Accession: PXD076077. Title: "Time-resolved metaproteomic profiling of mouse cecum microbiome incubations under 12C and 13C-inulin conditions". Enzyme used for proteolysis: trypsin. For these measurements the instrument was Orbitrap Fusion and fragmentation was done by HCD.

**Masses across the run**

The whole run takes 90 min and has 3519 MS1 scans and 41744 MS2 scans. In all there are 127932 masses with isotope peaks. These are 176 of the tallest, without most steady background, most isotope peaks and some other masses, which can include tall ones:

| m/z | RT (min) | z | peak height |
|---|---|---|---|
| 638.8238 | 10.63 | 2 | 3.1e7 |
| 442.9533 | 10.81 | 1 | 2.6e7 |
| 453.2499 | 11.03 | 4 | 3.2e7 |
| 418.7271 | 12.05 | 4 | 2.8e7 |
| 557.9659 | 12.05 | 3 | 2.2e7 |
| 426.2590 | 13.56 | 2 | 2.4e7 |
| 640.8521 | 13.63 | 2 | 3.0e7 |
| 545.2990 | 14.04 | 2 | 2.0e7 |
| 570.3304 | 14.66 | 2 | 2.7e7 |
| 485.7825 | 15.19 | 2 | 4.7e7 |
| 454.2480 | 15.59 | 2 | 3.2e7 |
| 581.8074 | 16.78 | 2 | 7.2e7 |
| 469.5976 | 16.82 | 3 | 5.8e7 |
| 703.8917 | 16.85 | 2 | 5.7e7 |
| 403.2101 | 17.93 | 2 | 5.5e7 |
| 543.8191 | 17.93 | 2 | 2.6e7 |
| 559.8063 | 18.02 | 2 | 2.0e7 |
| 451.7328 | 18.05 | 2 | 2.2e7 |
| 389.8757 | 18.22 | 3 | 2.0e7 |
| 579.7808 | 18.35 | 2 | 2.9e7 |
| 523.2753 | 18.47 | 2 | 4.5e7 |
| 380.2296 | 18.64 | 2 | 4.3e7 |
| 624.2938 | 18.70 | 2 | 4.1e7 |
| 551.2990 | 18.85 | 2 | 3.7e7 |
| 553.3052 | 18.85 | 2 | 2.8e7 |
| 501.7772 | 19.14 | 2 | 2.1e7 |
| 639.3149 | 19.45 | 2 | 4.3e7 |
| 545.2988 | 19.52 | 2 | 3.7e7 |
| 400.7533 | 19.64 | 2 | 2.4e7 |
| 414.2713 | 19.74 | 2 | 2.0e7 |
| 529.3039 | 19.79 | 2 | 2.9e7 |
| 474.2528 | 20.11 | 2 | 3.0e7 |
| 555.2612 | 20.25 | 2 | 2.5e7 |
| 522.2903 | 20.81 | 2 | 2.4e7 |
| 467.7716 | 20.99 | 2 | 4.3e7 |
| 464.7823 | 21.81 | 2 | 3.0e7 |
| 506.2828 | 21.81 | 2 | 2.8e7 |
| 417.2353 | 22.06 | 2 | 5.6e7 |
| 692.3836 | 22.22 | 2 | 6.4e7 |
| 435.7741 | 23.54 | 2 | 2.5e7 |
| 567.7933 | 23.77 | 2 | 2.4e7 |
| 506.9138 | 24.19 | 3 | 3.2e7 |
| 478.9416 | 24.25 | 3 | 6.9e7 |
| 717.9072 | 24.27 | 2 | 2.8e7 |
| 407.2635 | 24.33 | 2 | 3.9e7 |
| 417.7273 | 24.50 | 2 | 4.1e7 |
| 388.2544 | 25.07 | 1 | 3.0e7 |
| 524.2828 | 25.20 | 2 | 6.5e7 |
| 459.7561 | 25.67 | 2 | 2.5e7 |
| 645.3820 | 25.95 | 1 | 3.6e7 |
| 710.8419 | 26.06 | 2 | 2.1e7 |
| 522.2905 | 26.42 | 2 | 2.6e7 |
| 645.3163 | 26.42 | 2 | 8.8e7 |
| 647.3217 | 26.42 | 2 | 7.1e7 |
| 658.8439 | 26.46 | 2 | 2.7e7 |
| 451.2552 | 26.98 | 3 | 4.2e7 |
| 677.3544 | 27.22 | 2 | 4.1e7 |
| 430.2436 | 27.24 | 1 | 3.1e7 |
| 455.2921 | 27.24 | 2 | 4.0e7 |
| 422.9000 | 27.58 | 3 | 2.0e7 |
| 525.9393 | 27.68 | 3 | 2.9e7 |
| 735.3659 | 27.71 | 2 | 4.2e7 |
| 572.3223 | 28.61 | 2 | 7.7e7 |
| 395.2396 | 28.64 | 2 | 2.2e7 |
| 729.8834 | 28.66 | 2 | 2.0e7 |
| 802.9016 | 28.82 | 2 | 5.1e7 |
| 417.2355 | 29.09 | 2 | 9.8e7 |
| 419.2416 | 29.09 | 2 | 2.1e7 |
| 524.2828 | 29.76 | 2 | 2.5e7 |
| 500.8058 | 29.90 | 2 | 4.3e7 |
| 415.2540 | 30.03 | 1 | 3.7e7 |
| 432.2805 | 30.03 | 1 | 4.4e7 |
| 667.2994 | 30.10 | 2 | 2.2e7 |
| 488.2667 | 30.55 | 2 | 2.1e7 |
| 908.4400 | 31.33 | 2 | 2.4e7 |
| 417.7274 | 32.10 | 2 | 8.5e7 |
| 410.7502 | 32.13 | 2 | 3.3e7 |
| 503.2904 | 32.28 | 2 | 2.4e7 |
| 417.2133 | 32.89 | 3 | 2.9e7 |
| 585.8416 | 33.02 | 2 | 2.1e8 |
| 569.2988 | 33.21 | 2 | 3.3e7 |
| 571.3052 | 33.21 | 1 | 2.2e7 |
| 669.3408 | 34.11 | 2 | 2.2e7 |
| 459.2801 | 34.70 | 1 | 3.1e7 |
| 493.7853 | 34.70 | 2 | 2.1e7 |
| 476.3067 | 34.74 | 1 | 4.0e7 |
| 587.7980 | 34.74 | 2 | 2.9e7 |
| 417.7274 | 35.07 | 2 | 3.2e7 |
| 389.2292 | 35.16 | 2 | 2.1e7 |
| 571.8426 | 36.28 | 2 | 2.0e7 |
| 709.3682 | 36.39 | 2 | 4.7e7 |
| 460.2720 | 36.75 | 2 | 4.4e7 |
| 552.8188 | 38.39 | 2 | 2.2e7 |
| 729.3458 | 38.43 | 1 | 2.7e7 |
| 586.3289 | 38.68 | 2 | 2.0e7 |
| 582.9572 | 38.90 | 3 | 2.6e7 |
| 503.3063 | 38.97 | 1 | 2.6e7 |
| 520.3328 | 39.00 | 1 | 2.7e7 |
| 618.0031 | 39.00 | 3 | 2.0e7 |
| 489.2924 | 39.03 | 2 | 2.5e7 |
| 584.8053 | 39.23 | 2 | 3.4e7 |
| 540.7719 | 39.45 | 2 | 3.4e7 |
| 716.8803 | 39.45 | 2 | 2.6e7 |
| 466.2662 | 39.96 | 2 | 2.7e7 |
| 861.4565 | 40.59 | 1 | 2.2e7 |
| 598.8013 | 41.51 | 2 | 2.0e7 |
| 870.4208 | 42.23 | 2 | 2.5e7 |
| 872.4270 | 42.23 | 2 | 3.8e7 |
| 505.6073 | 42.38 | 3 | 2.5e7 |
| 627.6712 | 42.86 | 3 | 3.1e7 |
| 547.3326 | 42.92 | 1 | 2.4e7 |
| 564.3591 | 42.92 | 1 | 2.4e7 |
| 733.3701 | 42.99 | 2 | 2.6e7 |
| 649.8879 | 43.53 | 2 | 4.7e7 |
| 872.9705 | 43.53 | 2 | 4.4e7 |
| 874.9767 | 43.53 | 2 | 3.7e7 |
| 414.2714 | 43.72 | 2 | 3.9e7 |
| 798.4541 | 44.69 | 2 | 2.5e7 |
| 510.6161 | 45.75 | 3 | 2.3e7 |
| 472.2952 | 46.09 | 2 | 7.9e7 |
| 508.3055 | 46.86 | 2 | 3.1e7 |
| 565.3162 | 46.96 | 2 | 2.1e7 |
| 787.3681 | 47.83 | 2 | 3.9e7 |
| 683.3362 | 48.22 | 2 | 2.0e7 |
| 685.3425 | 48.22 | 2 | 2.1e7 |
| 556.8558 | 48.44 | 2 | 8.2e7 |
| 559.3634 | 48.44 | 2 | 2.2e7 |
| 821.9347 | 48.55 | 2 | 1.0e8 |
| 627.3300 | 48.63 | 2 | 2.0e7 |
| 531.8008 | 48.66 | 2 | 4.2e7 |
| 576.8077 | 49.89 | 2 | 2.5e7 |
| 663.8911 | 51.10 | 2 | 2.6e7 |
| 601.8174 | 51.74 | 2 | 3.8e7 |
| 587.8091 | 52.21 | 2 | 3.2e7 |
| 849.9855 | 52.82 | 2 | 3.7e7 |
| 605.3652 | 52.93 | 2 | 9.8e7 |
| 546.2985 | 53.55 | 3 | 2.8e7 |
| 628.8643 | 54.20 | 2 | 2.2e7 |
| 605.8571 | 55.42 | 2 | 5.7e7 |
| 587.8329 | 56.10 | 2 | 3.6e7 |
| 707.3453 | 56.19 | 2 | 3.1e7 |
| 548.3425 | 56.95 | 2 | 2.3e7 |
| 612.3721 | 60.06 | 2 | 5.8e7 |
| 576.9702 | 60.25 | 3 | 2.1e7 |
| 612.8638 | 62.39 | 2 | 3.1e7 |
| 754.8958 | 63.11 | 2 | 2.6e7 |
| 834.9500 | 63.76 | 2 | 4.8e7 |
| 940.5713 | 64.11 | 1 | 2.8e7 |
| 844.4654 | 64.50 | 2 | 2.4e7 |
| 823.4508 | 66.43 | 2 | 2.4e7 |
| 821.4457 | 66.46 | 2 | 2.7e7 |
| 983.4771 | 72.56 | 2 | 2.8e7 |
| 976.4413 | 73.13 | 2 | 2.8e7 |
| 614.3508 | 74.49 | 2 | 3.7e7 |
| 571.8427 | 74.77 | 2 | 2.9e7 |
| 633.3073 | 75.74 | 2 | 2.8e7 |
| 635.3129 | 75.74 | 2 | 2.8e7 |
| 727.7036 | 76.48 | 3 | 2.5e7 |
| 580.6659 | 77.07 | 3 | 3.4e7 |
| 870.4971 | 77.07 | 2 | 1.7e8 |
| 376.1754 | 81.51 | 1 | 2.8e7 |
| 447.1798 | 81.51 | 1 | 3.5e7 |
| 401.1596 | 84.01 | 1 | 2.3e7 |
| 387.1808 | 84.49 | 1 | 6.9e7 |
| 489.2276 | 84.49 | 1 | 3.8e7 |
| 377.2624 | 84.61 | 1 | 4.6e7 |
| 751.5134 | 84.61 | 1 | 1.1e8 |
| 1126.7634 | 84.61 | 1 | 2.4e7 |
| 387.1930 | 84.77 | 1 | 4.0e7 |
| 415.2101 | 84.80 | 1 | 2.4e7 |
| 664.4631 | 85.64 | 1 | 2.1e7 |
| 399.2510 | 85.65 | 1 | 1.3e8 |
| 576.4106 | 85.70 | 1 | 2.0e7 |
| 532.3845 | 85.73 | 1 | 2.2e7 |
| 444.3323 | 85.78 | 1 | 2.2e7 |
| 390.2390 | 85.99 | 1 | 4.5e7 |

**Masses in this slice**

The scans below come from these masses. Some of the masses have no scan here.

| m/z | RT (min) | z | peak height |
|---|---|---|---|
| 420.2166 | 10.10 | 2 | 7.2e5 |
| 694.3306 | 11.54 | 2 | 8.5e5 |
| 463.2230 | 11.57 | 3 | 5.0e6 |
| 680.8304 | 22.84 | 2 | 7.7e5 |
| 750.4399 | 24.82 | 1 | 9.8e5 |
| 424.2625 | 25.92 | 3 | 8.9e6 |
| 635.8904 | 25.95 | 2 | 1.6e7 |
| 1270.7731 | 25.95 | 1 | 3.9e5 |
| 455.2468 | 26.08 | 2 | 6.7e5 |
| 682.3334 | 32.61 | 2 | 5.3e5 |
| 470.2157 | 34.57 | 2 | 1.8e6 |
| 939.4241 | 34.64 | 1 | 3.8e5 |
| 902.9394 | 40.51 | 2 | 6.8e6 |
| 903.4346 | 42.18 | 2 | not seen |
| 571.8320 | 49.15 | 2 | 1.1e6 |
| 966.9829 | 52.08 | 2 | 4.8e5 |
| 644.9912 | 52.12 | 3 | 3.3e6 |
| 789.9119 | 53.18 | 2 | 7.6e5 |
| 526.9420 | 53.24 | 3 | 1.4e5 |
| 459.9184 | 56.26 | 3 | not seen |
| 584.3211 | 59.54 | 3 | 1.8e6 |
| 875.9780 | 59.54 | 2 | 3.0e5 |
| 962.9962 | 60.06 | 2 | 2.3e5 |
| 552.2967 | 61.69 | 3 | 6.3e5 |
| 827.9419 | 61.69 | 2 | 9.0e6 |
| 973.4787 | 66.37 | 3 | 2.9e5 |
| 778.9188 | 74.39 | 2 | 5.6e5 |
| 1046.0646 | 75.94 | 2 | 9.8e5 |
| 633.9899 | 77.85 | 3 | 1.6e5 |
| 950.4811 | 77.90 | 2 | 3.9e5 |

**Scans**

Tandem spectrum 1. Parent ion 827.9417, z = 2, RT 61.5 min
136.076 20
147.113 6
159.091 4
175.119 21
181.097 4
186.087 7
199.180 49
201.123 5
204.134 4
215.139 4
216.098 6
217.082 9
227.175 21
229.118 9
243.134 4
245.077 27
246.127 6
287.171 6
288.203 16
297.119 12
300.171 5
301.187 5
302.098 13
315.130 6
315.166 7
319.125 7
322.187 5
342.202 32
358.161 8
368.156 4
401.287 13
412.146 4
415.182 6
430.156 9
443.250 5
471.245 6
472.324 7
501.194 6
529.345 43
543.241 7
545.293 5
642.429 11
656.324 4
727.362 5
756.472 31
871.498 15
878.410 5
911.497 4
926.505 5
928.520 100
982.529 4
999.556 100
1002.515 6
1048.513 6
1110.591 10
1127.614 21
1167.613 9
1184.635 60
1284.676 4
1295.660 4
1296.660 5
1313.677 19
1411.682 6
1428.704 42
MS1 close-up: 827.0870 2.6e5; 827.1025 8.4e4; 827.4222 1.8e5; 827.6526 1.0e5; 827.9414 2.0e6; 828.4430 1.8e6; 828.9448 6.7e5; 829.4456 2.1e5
Top candidate: LLDQ(deam)GQAGDNIGALLR - 99%
Peak assignments: [(999.556, "y10"), (928.520, "y9"), (1184.635, "y12"), (199.180, "a2"), (529.345, "y5"), (1428.704, "y14"), (342.202, "b3"), (756.472, "y7"), (245.077, "internal DQ(deam)"), (227.175, "b2"), (175.119, "y1"), (1127.614, "y11"), (1313.677, "y13"), (288.203, "y2"), (871.498, "y8"), (302.098, "internal DQ(deam)G"), (401.287, "y3"), (642.429, "y6"), (1110.591, "y11-17"), (1167.613, "y12-17"), (430.156, "internal DQ(deam)GQ"), (229.118, "internal LD"), (217.082, "internal DQ(deam)-28"), (358.161, "internal LDQ(deam)"), (186.087, "internal GQ"), (472.324, "y4"), (471.245, "b4"), (1411.682, "y14-17"), (315.130, "internal Q(deam)GQ"), (415.182, "internal LDQ(deam)G"), (201.123, "internal LD-28"), (443.250, "a4"), (727.362, "b7"), (1296.660, "y13-17"), (656.324, "b6"), (1295.660, "y13-18"), (982.529, "y10-17"), (911.497, "y9-17")]

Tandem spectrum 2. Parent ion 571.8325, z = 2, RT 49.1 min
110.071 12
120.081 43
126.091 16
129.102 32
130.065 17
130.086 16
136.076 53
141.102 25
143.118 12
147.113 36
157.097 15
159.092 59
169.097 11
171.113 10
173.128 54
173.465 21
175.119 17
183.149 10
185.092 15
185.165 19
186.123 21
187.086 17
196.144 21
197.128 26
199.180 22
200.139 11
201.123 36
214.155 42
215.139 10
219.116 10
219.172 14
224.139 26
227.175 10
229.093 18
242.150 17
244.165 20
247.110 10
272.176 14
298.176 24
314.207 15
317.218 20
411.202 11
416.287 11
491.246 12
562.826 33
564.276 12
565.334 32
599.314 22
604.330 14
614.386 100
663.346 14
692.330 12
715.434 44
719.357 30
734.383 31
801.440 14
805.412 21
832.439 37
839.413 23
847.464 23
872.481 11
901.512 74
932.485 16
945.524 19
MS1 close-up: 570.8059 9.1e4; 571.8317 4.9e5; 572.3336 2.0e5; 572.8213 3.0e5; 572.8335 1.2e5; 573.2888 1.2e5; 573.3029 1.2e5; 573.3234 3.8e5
Top candidate: QLWTPTVGLK - 99%
Peak assignments: [(614.386, "y6"), (901.512, "y8"), (159.092, "immonium W"), (715.434, "y7"), (214.155, "a2"), (147.113, "y1"), (562.826, "p-18^2"), (129.102, "y1-18"), (224.139, "b2-18"), (298.176, "internal PTV"), (317.218, "y3"), (242.150, "b2"), (130.086, "y1-17"), (411.202, "b3-17"), (416.287, "y4")]

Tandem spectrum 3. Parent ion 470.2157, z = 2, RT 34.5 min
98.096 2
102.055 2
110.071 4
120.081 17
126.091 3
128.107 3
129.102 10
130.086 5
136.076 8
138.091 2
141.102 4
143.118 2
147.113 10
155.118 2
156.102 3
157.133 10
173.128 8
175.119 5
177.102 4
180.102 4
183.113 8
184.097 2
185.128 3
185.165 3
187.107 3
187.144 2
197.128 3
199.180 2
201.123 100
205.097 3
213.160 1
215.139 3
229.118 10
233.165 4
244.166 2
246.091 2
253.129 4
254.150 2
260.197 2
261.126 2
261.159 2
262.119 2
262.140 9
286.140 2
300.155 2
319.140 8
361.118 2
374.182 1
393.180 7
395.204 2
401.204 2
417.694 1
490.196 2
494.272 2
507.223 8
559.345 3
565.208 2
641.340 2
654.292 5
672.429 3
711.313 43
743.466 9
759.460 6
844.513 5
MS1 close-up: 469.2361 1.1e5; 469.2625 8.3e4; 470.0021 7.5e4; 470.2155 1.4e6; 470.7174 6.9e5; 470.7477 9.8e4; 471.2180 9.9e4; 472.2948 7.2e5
Top candidate: DLGFNMDK - 99%
Peak assignments: [(201.123, "a2"), (711.313, "y6"), (120.081, "immonium F"), (147.113, "y1"), (129.102, "y1-18"), (229.118, "b2"), (262.140, "y2"), (319.140, "y5-17^2"), (507.223, "y4"), (393.180, "y3"), (654.292, "y5"), (130.086, "y1-17"), (177.102, "internal GF-28"), (205.097, "internal GF"), (361.118, "internal NMD"), (286.140, "b3"), (246.091, "internal NM"), (490.196, "y4-17"), (262.119, "internal FN")]

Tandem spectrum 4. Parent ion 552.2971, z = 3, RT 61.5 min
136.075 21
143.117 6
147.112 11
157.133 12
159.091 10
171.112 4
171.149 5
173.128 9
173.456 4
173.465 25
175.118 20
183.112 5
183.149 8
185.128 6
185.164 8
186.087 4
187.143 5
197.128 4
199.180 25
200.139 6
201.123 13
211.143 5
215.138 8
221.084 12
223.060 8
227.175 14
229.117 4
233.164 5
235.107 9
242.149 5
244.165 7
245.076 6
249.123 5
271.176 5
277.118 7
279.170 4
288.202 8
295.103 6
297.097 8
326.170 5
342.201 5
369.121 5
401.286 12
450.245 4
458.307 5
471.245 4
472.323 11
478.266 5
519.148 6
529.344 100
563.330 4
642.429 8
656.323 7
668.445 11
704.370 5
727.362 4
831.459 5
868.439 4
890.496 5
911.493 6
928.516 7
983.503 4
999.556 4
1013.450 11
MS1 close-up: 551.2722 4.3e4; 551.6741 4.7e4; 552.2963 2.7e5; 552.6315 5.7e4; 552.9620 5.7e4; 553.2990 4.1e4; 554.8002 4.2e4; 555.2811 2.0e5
The same neutral mass as scan 1, in a different charge state and at about the same time. Shared peaks include scan 1's y1, y2, y3, y4, y5, y6, y9 and y10.
Top candidate: LLDQ(deam)GQAGDNIGALLR - 85% or LLDQGQ(deam)AGDNIGALLR - 15%
Peak assignments, assuming the first: [(529.344, "y5"), (199.180, "a2"), (175.118, "y1"), (227.175, "b2"), (201.123, "internal LD-28"), (157.133, "internal AL-28"), (401.286, "y3"), (472.323, "y4"), (1013.450, "b10"), (288.202, "y2"), (642.429, "y6"), (928.516, "y9"), (656.323, "b6"), (245.076, "internal DQ(deam)"), (185.128, "internal AL"), (143.117, "internal IG-28"), (911.493, "y9-17"), (342.201, "b3"), (271.176, "y2-17"), (242.149, "internal IGA"), (171.112, "internal IG"), (186.087, "internal GQ"), (229.117, "internal LD"), (727.362, "b7"), (999.556, "y10"), (471.245, "b4")]

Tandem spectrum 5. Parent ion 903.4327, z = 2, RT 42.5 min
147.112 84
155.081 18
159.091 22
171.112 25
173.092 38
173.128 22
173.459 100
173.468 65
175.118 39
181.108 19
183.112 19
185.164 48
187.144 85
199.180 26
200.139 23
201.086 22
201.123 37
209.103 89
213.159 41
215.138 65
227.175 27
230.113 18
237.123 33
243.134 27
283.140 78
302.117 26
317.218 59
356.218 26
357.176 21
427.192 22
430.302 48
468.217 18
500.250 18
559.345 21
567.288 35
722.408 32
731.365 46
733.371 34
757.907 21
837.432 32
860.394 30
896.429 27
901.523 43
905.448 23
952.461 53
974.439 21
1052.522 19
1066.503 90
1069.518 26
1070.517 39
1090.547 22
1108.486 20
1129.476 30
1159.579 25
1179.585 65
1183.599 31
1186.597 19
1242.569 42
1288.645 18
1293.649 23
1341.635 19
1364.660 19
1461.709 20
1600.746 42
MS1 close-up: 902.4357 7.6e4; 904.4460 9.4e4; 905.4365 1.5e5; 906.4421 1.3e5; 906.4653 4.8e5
Top candidate: AESGPGQINN(deam)DYELGIK - 98%
Peak assignments: [(1066.503, "y9"), (147.112, "y1"), (283.140, "internal PGQ"), (1179.585, "y10"), (317.218, "y3"), (952.461, "y8"), (430.302, "y4"), (731.365, "y13^2"), (173.092, "a2"), (837.432, "y7"), (722.408, "y6"), (201.086, "b2"), (559.345, "y5"), (1461.709, "y13"), (1364.660, "y12"), (468.217, "y8-17^2")]

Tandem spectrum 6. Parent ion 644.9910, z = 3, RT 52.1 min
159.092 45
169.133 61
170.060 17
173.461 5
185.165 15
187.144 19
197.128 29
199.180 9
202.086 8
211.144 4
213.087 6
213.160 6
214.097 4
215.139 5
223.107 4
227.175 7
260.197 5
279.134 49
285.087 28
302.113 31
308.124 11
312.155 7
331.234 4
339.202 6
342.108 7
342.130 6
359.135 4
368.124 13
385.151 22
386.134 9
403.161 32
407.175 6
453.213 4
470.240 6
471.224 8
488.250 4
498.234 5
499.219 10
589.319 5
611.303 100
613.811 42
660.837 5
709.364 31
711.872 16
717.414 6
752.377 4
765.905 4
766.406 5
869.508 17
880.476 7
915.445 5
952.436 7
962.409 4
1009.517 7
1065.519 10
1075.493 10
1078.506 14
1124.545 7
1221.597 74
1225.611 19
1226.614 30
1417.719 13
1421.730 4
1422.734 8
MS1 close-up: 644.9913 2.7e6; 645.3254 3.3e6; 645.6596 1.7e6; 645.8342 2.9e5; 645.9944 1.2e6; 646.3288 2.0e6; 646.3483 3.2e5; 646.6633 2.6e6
Top candidate: WDTIPVPDEYKEEALK - 99%
Peak assignments: [(611.303, "y10^2"), (1221.597, "y10"), (169.133, "internal PV-28"), (159.092, "immonium W"), (403.161, "b3"), (709.364, "y12^2"), (302.113, "b2"), (197.128, "internal PV"), (385.151, "b3-18"), (187.144, "internal TI-28"), (1417.719, "y12"), (1009.517, "y8"), (880.476, "y7"), (312.155, "internal VPD"), (1124.545, "y9"), (717.414, "y6"), (342.130, "internal PDE"), (213.087, "internal PD"), (766.406, "y13^2 iso1"), (215.139, "internal TI"), (260.197, "y2"), (498.234, "b4-18"), (589.319, "y5"), (660.837, "y11^2"), (331.234, "y3"), (765.905, "y13^2"), (211.144, "internal IP")]

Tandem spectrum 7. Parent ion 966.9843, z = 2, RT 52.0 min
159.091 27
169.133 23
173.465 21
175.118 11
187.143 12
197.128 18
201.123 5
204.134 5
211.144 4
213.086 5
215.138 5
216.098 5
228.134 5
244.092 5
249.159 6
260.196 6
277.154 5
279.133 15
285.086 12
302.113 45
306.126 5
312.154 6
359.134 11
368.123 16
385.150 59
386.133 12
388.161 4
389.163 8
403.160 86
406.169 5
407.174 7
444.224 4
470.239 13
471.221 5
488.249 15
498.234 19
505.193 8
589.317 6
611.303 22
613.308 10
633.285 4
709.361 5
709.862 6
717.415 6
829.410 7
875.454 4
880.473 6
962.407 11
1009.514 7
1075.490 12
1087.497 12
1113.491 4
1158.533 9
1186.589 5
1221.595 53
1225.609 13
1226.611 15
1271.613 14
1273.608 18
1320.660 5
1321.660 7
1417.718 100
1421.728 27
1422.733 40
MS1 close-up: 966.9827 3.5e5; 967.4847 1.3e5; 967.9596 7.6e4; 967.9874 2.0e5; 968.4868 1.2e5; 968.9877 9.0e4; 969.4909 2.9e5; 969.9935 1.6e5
The same neutral mass as scan 6, at another charge and at about the same time. Recurring here: scan 6's y5, y6, y7, y8, y10, y10^2, y12 and y12^2.
Top candidate: WDTIPVPDEYKEEALK - 99%
Peak assignments: [(1417.718, "y12"), (403.160, "b3"), (385.150, "b3-18"), (1221.595, "y10"), (302.113, "b2"), (159.091, "immonium W"), (169.133, "internal PV-28"), (611.303, "y10^2"), (498.234, "b4-18"), (197.128, "internal PV"), (187.143, "internal TI-28"), (505.193, "internal PDEY"), (1009.514, "y8"), (1321.660, "y11 iso1"), (880.473, "y7"), (717.415, "y6"), (260.196, "y2"), (312.154, "internal VPD"), (589.317, "y5"), (709.862, "y12^2 iso1"), (709.361, "y12^2"), (215.138, "internal TI"), (1320.660, "y11"), (213.086, "internal PD"), (633.285, "internal PDEYK"), (211.144, "internal IP")]

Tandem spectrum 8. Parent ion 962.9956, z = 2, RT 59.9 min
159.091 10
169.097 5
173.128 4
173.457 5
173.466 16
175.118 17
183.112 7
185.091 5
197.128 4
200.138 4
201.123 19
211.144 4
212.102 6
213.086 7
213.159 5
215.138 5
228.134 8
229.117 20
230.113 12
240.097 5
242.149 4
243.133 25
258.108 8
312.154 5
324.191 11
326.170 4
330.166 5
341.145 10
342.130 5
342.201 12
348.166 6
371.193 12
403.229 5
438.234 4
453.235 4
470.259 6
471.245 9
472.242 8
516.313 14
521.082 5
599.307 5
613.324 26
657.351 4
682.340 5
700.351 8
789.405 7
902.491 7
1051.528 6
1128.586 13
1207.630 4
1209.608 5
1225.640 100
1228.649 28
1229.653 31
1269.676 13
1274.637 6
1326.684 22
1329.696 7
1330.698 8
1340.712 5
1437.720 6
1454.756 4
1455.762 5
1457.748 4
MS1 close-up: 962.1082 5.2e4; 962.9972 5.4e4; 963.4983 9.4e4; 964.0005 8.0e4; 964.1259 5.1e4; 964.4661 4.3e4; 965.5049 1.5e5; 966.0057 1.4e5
Top candidate: EVLEQTPPELSADIIDR - 99%
Peak assignments: [(1225.640, "y11"), (613.324, "y11^2"), (243.133, "internal LE"), (1326.684, "y12"), (229.117, "b2"), (201.123, "a2"), (175.118, "y1"), (516.313, "y4"), (1128.586, "y10"), (230.113, "internal QT"), (371.193, "internal LEQ"), (342.201, "b3"), (324.191, "b3-18"), (471.245, "b4"), (258.108, "internal EQ"), (700.351, "b6"), (472.242, "internal LEQT"), (789.405, "y7"), (902.491, "y8"), (1437.720, "y13-17"), (470.259, "internal VLEQ"), (212.102, "internal QT-18"), (682.340, "b6-18"), (240.097, "internal EQ-18"), (330.166, "internal ELS"), (312.154, "internal ELS-18"), (215.138, "internal LE-28"), (599.307, "b5"), (213.159, "internal VL"), (1455.762, "y13 iso1"), (403.229, "y3"), (1454.756, "y13"), (453.235, "b4-18"), (1207.630, "y11-18")]

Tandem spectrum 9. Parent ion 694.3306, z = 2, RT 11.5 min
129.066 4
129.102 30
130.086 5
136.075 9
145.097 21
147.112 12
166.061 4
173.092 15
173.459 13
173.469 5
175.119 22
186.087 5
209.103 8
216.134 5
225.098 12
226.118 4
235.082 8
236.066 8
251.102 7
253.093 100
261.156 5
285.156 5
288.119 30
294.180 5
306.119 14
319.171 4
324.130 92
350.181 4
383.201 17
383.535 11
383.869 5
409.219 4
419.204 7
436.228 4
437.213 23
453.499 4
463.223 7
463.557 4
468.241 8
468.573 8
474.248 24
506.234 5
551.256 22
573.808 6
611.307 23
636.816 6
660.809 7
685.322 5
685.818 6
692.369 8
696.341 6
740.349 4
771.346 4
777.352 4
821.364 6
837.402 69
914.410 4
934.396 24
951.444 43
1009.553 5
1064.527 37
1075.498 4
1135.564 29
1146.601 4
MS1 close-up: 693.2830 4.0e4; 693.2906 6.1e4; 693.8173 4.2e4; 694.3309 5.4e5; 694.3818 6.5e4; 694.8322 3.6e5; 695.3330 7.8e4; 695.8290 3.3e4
Top candidate: DHALNPEHPAMR - 99%
Peak assignments: [(253.093, "b2"), (324.130, "b3"), (837.402, "y7"), (951.444, "y8"), (1064.527, "y9"), (1135.564, "y10"), (474.248, "y4"), (611.307, "y5"), (437.213, "b4"), (175.119, "y1"), (551.256, "b5"), (306.119, "b3-18"), (225.098, "a2"), (209.103, "internal HA"), (235.082, "b2-18"), (419.204, "y7^2"), (636.816, "y11^2"), (685.818, "p-17^2"), (685.322, "p-18^2"), (506.234, "b9^2"), (740.349, "y6"), (914.410, "b8"), (436.228, "internal HALN"), (777.352, "b7"), (409.219, "a4")]

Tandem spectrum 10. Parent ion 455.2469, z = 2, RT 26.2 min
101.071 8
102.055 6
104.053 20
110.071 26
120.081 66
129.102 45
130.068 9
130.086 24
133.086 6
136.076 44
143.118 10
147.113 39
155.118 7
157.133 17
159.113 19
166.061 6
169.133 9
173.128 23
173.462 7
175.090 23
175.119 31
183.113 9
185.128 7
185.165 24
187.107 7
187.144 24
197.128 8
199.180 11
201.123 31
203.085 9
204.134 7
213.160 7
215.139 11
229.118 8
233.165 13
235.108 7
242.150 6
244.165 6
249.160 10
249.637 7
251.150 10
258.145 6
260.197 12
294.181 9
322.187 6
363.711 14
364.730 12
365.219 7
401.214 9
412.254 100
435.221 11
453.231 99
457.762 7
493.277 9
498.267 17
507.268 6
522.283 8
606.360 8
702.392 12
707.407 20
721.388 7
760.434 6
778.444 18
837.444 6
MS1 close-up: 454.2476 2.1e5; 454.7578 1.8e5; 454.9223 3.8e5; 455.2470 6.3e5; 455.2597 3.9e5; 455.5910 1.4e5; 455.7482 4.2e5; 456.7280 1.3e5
Top candidate: MATIQAFK - 99%
Peak assignments: [(120.081, "immonium F"), (129.102, "y1-18"), (147.113, "y1"), (130.086, "y1-17"), (175.090, "a2"), (104.053, "immonium M"), (707.407, "y6"), (778.444, "y7"), (294.181, "y2"), (493.277, "y4"), (203.085, "b2"), (606.360, "y5"), (101.071, "immonium Q"), (365.219, "y3"), (760.434, "y7-18")]

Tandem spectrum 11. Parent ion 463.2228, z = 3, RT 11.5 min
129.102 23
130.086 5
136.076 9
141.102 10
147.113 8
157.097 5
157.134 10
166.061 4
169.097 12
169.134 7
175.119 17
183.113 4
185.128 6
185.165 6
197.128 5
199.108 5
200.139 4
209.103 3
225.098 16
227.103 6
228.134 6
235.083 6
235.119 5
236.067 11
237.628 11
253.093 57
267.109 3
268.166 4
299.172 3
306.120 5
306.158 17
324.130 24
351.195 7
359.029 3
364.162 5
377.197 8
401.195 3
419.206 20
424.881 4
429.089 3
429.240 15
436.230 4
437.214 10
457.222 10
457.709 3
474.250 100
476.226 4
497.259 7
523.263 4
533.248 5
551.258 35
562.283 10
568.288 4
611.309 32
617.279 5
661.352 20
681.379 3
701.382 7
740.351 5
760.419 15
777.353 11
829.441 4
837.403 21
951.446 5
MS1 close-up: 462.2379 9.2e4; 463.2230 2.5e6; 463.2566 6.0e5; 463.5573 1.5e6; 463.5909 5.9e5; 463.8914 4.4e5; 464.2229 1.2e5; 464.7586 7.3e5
Same neutral mass as scan 9, in a different charge state and at about the same time. Shared peaks include scan 9's b7, y1, y4, y5, y6, y7, y7^2 and y8.
Top candidate: DHALNPEHPAMR - 99%
Peak assignments: [(474.250, "y4"), (253.093, "b2"), (551.258, "b5"), (611.309, "y5"), (324.130, "b3"), (837.403, "y7"), (419.206, "y7^2"), (306.158, "y2"), (175.119, "y1"), (225.098, "a2"), (169.097, "internal PA"), (777.353, "b7"), (237.628, "y4^2"), (457.222, "p-18^3"), (437.214, "b4"), (157.134, "internal AL-28"), (141.102, "internal PA-28"), (377.197, "y3"), (235.083, "b2-18"), (228.134, "internal LN"), (185.128, "internal AL"), (227.103, "internal PE"), (306.120, "b3-18"), (364.162, "internal PEH"), (533.248, "b5-18"), (951.446, "y8"), (740.351, "y6"), (235.119, "internal HP"), (199.108, "internal PE-28"), (568.288, "y10^2"), (476.226, "y8^2"), (424.881, "y11^3"), (436.230, "internal HALN"), (200.139, "internal LN-28"), (523.263, "a5"), (457.709, "b8^2"), (299.172, "internal ALN"), (267.109, "internal EH"), (209.103, "internal HA")]

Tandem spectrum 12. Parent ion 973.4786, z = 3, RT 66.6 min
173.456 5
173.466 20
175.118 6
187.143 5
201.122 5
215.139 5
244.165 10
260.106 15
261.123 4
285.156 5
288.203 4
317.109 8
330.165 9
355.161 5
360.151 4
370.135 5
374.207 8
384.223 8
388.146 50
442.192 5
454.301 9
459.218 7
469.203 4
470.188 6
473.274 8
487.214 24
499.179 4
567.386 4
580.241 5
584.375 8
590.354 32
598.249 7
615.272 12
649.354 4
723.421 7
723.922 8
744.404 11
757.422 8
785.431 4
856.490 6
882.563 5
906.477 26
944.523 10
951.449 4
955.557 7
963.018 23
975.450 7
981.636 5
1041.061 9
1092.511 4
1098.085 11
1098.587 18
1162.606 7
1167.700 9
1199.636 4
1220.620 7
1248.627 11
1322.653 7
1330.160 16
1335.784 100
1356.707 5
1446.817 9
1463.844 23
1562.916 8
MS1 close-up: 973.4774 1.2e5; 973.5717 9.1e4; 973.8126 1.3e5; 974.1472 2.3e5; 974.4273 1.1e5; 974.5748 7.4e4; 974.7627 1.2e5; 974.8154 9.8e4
Top candidate: VC(cam)YGDENGVIGWNVNVITTAAERPQR - 90%
Peak assignments: [(906.477, "y16^2"), (963.018, "y17^2"), (1098.587, "y20^2 iso1"), (1330.160, "y24^2"), (260.106, "b2"), (1098.085, "y20^2"), (1248.627, "y23^2"), (1041.061, "y19^2"), (1162.606, "y21^2"), (175.118, "y1")]

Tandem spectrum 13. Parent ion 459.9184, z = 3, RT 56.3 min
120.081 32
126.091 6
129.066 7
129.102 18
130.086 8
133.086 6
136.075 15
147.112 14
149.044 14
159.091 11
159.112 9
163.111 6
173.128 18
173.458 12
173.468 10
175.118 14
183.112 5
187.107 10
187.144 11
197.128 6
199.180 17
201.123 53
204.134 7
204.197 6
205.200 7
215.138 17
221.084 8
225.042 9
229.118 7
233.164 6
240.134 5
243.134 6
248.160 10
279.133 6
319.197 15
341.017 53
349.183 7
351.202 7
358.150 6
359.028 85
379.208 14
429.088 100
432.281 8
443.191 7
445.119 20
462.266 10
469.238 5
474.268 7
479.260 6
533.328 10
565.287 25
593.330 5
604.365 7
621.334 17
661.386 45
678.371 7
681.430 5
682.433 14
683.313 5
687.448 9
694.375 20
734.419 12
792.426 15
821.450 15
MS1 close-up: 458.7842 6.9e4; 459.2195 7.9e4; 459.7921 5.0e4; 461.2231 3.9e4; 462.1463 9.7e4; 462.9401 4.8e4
Top candidate: GASLASVMGATLATK - 99%
Peak assignments: [(661.386, "y7"), (129.102, "y1-18"), (319.197, "y3"), (792.426, "y8"), (147.112, "y1"), (533.328, "y5"), (248.160, "y2"), (432.281, "y4"), (130.086, "y1-17"), (129.066, "b2"), (604.365, "y6"), (469.238, "b6-18")]

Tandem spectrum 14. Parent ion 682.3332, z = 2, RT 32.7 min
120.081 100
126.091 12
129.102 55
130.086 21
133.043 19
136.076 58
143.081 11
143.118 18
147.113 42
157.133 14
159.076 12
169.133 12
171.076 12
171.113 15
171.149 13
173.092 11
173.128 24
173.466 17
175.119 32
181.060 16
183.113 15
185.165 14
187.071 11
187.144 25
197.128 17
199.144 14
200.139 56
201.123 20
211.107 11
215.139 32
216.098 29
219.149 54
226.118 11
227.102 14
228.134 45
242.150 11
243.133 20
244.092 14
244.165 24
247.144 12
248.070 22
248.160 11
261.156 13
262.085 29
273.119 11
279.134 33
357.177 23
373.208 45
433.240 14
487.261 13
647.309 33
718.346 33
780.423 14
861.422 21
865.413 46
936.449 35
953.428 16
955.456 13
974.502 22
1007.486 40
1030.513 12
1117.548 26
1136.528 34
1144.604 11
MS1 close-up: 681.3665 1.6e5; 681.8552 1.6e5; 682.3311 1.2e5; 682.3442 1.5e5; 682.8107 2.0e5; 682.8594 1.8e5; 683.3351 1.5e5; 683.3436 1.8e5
Top candidate: NLEAAFAGESQAR - 99%
Peak assignments: [(120.081, "immonium F"), (200.139, "a2"), (865.413, "y8"), (228.134, "b2"), (1007.486, "y10"), (936.449, "y9"), (1136.528, "y11"), (718.346, "y7"), (647.309, "y6"), (175.119, "y1"), (357.177, "b3"), (211.107, "b2-17")]

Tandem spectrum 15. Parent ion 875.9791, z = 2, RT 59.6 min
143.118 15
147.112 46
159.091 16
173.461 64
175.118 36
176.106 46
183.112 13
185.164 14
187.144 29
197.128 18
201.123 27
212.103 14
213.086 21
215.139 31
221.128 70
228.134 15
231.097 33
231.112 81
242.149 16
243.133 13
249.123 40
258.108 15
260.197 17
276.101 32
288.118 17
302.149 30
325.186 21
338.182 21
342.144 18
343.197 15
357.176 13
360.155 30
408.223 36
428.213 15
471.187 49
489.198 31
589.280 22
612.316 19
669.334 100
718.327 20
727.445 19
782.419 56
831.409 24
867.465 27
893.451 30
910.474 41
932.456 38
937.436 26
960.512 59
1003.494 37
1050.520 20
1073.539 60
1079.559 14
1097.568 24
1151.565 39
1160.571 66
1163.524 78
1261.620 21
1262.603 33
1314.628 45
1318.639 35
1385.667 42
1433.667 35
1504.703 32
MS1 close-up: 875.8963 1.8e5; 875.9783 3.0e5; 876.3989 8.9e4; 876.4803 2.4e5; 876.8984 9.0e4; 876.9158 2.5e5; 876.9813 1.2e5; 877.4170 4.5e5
Top candidate: QLDALLHPQFDAAALK - 90%
Peak assignments: [(960.512, "y9"), (147.112, "y1"), (867.465, "p-17^2"), (1097.568, "y10"), (1261.620, "b11-17"), (260.197, "y2"), (242.149, "b2"), (428.213, "b4"), (1079.559, "y10-18"), (357.176, "b3")]

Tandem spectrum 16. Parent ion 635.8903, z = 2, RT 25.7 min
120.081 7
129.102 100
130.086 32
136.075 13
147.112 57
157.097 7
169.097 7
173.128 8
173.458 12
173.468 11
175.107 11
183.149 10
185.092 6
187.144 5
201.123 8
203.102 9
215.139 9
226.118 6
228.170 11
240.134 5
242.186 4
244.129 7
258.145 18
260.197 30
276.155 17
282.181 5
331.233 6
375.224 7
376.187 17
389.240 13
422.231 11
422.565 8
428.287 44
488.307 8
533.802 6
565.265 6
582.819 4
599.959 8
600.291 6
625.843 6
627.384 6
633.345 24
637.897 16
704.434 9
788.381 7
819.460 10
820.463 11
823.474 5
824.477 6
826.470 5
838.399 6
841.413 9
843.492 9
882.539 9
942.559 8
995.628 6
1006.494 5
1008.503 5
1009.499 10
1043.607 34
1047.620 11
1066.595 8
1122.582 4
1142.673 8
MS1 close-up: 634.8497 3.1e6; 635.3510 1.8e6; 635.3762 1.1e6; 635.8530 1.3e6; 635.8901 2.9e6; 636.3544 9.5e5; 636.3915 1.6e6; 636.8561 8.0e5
Top candidate: KVTVQNLVIEK - 99%
Peak assignments: [(129.102, "y1-18"), (147.112, "y1"), (428.287, "b4"), (1043.607, "y9"), (130.086, "y1-17"), (258.145, "y2-18"), (276.155, "y2"), (389.240, "y3"), (228.170, "b2"), (882.539, "b8"), (843.492, "y7"), (1142.673, "y10"), (942.559, "y8"), (488.307, "y4"), (995.628, "b9"), (826.470, "y7-17")]

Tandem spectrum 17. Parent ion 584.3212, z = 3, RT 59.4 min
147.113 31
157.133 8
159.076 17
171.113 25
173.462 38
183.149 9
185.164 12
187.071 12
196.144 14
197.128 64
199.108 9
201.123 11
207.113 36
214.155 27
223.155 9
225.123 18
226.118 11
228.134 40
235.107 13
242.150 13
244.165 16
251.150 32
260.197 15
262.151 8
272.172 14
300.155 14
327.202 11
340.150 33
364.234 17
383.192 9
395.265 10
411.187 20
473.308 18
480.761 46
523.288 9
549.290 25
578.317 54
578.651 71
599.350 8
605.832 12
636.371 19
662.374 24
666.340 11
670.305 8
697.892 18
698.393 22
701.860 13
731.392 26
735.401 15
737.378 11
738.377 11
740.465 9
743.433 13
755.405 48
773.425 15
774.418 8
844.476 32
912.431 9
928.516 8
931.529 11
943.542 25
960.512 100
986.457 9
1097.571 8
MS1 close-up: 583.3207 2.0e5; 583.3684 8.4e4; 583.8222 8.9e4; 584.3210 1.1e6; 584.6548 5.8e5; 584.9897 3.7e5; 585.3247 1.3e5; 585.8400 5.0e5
The same neutral mass as scan 15, at another charge and at about the same time. Recurring here: scan 15's b2, y1, y2, y9 and y10.
Top candidate: QLDALLHPQFDAAALK - 99%
Peak assignments: [(960.512, "y9"), (578.651, "p-17^3"), (578.317, "p-18^3"), (755.405, "y14^2"), (480.761, "y9^2"), (340.150, "b3-17"), (251.150, "internal LH"), (147.113, "y1"), (214.155, "a2"), (549.290, "y10^2"), (662.374, "y12^2"), (698.393, "y13^2 iso1"), (411.187, "b4-17"), (636.371, "b6-18"), (225.123, "b2-17"), (697.892, "y13^2"), (473.308, "y5"), (159.076, "internal DA-28"), (364.234, "internal LLH"), (735.401, "y7"), (260.197, "y2"), (773.425, "b7-18"), (300.155, "internal LDA"), (701.860, "b13-18^2"), (242.150, "b2"), (187.071, "internal DA"), (605.832, "y11^2"), (666.340, "b12-18^2"), (226.118, "internal PQ"), (737.378, "b14-18^2"), (327.202, "internal AAAL"), (523.288, "b5-18"), (223.155, "internal LH-28"), (774.418, "b7-17"), (1097.571, "y10")]

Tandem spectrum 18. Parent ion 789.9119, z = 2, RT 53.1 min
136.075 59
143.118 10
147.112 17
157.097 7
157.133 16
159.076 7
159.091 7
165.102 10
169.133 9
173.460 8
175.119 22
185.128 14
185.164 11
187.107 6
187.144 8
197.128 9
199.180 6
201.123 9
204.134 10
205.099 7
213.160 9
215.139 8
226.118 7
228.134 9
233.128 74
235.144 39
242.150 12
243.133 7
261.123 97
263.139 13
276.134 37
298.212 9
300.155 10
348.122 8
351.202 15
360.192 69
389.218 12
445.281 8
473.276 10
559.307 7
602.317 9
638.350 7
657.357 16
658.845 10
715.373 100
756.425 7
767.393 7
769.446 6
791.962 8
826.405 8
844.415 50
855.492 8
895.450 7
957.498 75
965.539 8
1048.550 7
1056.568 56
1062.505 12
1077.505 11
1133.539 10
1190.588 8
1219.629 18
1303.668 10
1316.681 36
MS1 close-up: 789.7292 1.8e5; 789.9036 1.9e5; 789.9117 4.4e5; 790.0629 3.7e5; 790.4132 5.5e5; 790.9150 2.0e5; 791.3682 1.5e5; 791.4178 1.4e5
Top candidate: YVPYVIEPSLGADR - 99%
Peak assignments: [(715.373, "y7"), (261.123, "internal PY"), (957.498, "y9"), (233.128, "internal PY-28"), (360.192, "b3"), (136.075, "immonium Y"), (1056.568, "y10"), (844.415, "y8"), (235.144, "a2"), (1316.681, "y12"), (175.119, "y1"), (1219.629, "y11"), (263.139, "b2"), (242.150, "internal LGA"), (185.164, "internal VI-28"), (658.845, "y12^2"), (473.276, "internal PYVI"), (201.123, "internal SL"), (602.317, "internal PYVIE"), (169.133, "internal VP-28"), (197.128, "internal VP"), (213.160, "internal VI"), (215.139, "internal IE-28"), (826.405, "y8-18"), (243.133, "internal IE")]

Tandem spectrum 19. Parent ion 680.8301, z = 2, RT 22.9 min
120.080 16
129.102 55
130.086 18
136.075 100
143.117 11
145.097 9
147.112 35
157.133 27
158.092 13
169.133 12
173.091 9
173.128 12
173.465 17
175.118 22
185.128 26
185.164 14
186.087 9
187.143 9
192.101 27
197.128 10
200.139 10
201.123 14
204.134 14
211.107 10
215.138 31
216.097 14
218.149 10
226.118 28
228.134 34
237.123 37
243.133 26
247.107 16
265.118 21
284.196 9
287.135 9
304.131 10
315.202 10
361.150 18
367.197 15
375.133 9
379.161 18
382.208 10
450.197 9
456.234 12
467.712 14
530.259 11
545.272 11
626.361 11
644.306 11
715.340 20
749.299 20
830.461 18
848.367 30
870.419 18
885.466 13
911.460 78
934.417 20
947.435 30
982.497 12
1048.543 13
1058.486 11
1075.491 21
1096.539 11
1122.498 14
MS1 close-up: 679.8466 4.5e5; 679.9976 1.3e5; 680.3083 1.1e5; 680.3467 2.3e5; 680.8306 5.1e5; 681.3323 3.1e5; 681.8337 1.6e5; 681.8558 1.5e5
Top candidate: YTNAPVANYYGK - 99%
Peak assignments: [(136.075, "immonium Y"), (911.460, "y8"), (129.102, "y1-18"), (237.123, "a2"), (147.112, "y1"), (265.118, "b2"), (715.340, "y6"), (379.161, "b3"), (130.086, "y1-17"), (361.150, "b3-18"), (247.107, "b2-18"), (367.197, "y3"), (204.134, "y2"), (456.234, "y8^2"), (982.497, "y9"), (545.272, "internal PVANY"), (1096.539, "y10"), (530.259, "y4"), (644.306, "y5"), (382.208, "internal NAPV"), (287.135, "internal TNA"), (450.197, "b4")]

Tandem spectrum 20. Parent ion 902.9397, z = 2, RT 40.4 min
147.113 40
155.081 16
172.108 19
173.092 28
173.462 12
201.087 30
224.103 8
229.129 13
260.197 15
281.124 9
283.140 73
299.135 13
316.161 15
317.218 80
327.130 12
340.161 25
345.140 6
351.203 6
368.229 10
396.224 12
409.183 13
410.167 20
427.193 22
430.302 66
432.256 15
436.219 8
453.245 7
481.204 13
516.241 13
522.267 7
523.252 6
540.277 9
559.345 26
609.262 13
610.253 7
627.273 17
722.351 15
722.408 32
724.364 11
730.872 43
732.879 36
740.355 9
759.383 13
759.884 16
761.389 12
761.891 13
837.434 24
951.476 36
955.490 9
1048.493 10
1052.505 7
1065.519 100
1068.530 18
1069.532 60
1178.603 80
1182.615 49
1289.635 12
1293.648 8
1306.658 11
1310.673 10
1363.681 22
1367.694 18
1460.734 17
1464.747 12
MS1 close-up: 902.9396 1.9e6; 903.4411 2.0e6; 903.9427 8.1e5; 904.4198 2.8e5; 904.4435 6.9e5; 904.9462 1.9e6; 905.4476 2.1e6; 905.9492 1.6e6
Relative to scan 5, the neutral mass is about 0.99 Da lighter. The peaks in common include that scan's b2, y1, y3, y4, y5, y6 and y7. Moved by the same mass: scan 5's y8 to 951.476, y9 to 1065.519, y10 to 1178.603, y12 to 1363.681, y13 to 1460.734.
Top candidate: AESGPGQINNDYELGIK - 99%
Peak assignments: [(1065.519, "y9"), (1178.603, "y10"), (317.218, "y3"), (283.140, "internal PGQ"), (430.302, "y4"), (730.872, "y13^2"), (147.113, "y1"), (951.476, "y8"), (722.408, "y6"), (201.087, "b2"), (173.092, "a2"), (559.345, "y5"), (340.161, "internal GPGQ"), (837.434, "y7"), (1363.681, "y12"), (627.273, "b7"), (1460.734, "y13"), (759.884, "y14^2 iso1"), (155.081, "internal GP"), (722.351, "b8-18"), (260.197, "y2"), (299.135, "internal SGPG"), (759.383, "y14^2"), (609.262, "b7-18"), (481.204, "b6-18"), (396.224, "internal PGQI"), (1289.635, "y11-17"), (327.130, "b4-18"), (1306.658, "y11"), (1048.493, "y9-17"), (740.355, "b8"), (345.140, "b4")]

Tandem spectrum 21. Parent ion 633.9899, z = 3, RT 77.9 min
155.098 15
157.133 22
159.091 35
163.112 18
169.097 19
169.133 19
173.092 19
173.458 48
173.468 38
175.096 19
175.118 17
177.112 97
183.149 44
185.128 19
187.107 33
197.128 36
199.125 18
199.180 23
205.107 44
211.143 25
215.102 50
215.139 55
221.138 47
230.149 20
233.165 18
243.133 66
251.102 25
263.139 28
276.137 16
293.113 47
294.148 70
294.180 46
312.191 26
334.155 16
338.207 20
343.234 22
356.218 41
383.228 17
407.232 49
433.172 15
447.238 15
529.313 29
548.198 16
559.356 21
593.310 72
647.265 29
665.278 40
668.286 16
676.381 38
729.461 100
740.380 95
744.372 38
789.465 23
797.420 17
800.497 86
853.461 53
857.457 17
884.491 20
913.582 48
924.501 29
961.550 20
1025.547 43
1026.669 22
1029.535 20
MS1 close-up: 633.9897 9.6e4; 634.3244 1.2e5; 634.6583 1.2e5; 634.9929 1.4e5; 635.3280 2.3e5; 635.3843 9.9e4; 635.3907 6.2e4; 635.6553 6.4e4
Top candidate: VDYESAPITALFWIM(ox)K - 99%
Peak assignments: [(740.380, "y5"), (593.310, "y4"), (294.148, "y2"), (853.461, "y6"), (215.102, "b2"), (407.232, "y3"), (294.180, "internal PIT-18"), (1025.547, "y8"), (665.278, "b6"), (676.381, "y5-64"), (159.091, "immonium W"), (187.107, "a2"), (647.265, "b6-18"), (529.313, "y4-64"), (924.501, "y7"), (312.191, "internal PIT"), (789.465, "y6-64"), (343.234, "y3-64"), (230.149, "y2-64"), (961.550, "y8-64"), (383.228, "internal APIT"), (276.137, "y2-18"), (447.238, "internal LFW")]

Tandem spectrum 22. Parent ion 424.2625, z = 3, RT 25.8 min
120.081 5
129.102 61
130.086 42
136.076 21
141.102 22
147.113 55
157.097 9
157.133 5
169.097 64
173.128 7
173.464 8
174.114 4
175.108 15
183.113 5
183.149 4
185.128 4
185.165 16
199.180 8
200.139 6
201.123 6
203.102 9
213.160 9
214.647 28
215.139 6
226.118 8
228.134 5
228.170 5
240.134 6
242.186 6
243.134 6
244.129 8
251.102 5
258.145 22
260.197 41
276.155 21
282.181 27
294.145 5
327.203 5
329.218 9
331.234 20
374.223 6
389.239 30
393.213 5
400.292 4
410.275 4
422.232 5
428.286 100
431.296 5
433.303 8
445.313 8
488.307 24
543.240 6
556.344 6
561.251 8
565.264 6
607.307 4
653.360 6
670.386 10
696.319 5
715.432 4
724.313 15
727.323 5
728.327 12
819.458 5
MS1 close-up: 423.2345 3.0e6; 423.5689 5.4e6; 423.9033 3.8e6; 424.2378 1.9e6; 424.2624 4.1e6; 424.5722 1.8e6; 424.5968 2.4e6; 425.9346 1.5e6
The same neutral mass as scan 16, at another charge and at about the same time. Recurring here: that scan's b2, b4, y1, y2, y3 and y4.
Top candidate: KVTVQNLVIEK - 99%
Peak assignments: [(428.286, "b4"), (129.102, "y1-18"), (147.113, "y1"), (130.086, "y1-17"), (389.239, "y3"), (214.647, "b4^2"), (488.307, "y4"), (258.145, "y2-18"), (276.155, "y2"), (185.165, "internal LV-28"), (670.386, "b6"), (213.160, "internal LV"), (329.218, "b3"), (173.128, "internal VT-28"), (215.139, "internal IE-28"), (200.139, "internal VQ-28"), (201.123, "internal VT"), (556.344, "b5"), (243.134, "internal IE"), (653.360, "b6-17"), (228.134, "internal VQ"), (228.170, "b2"), (327.203, "internal NLV"), (183.113, "internal VT-18"), (400.292, "a4"), (715.432, "y6"), (410.275, "b4-18")]

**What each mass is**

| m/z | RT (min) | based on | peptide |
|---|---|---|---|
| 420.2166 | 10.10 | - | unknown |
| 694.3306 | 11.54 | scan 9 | DHALNPEHPAMR |
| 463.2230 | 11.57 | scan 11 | DHALNPEHPAMR |
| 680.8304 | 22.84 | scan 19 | YTNAPVANYYGK |
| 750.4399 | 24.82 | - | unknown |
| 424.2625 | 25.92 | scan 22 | KVTVQNLVIEK |
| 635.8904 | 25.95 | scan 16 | KVTVQNLVIEK |
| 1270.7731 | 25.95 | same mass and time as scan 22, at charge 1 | KVTVQNLVIEK |
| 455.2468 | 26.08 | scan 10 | MATIQAFK |
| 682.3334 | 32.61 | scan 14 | NLEAAFAGESQAR |
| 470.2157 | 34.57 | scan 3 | DLGFNMDK |
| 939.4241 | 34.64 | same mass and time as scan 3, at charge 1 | DLGFNMDK |
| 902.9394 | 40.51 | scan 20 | AESGPGQINNDYELGIK |
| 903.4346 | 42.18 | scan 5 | AESGPGQINN(deam)DYELGIK |
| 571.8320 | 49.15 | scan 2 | QLWTPTVGLK |
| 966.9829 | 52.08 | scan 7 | WDTIPVPDEYKEEALK |
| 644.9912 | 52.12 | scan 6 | WDTIPVPDEYKEEALK |
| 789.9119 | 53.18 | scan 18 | YVPYVIEPSLGADR |
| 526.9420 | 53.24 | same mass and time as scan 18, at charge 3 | YVPYVIEPSLGADR |
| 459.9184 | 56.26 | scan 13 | GASLASVMGATLATK |
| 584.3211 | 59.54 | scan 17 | QLDALLHPQFDAAALK |
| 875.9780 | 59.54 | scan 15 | QLDALLHPQFDAAALK |
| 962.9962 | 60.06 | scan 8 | EVLEQTPPELSADIIDR |
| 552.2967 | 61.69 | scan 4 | LLDQ(deam)GQAGDNIGALLR (site uncertain) |
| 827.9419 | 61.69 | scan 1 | LLDQ(deam)GQAGDNIGALLR |
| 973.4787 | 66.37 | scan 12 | VC(cam)YGDENGVIGWNVNVITTAAERPQR |
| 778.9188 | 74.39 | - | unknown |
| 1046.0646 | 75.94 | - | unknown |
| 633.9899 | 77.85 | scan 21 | VDYESAPITALFWIM(ox)K |
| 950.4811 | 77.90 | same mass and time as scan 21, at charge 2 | VDYESAPITALFWIM(ox)K |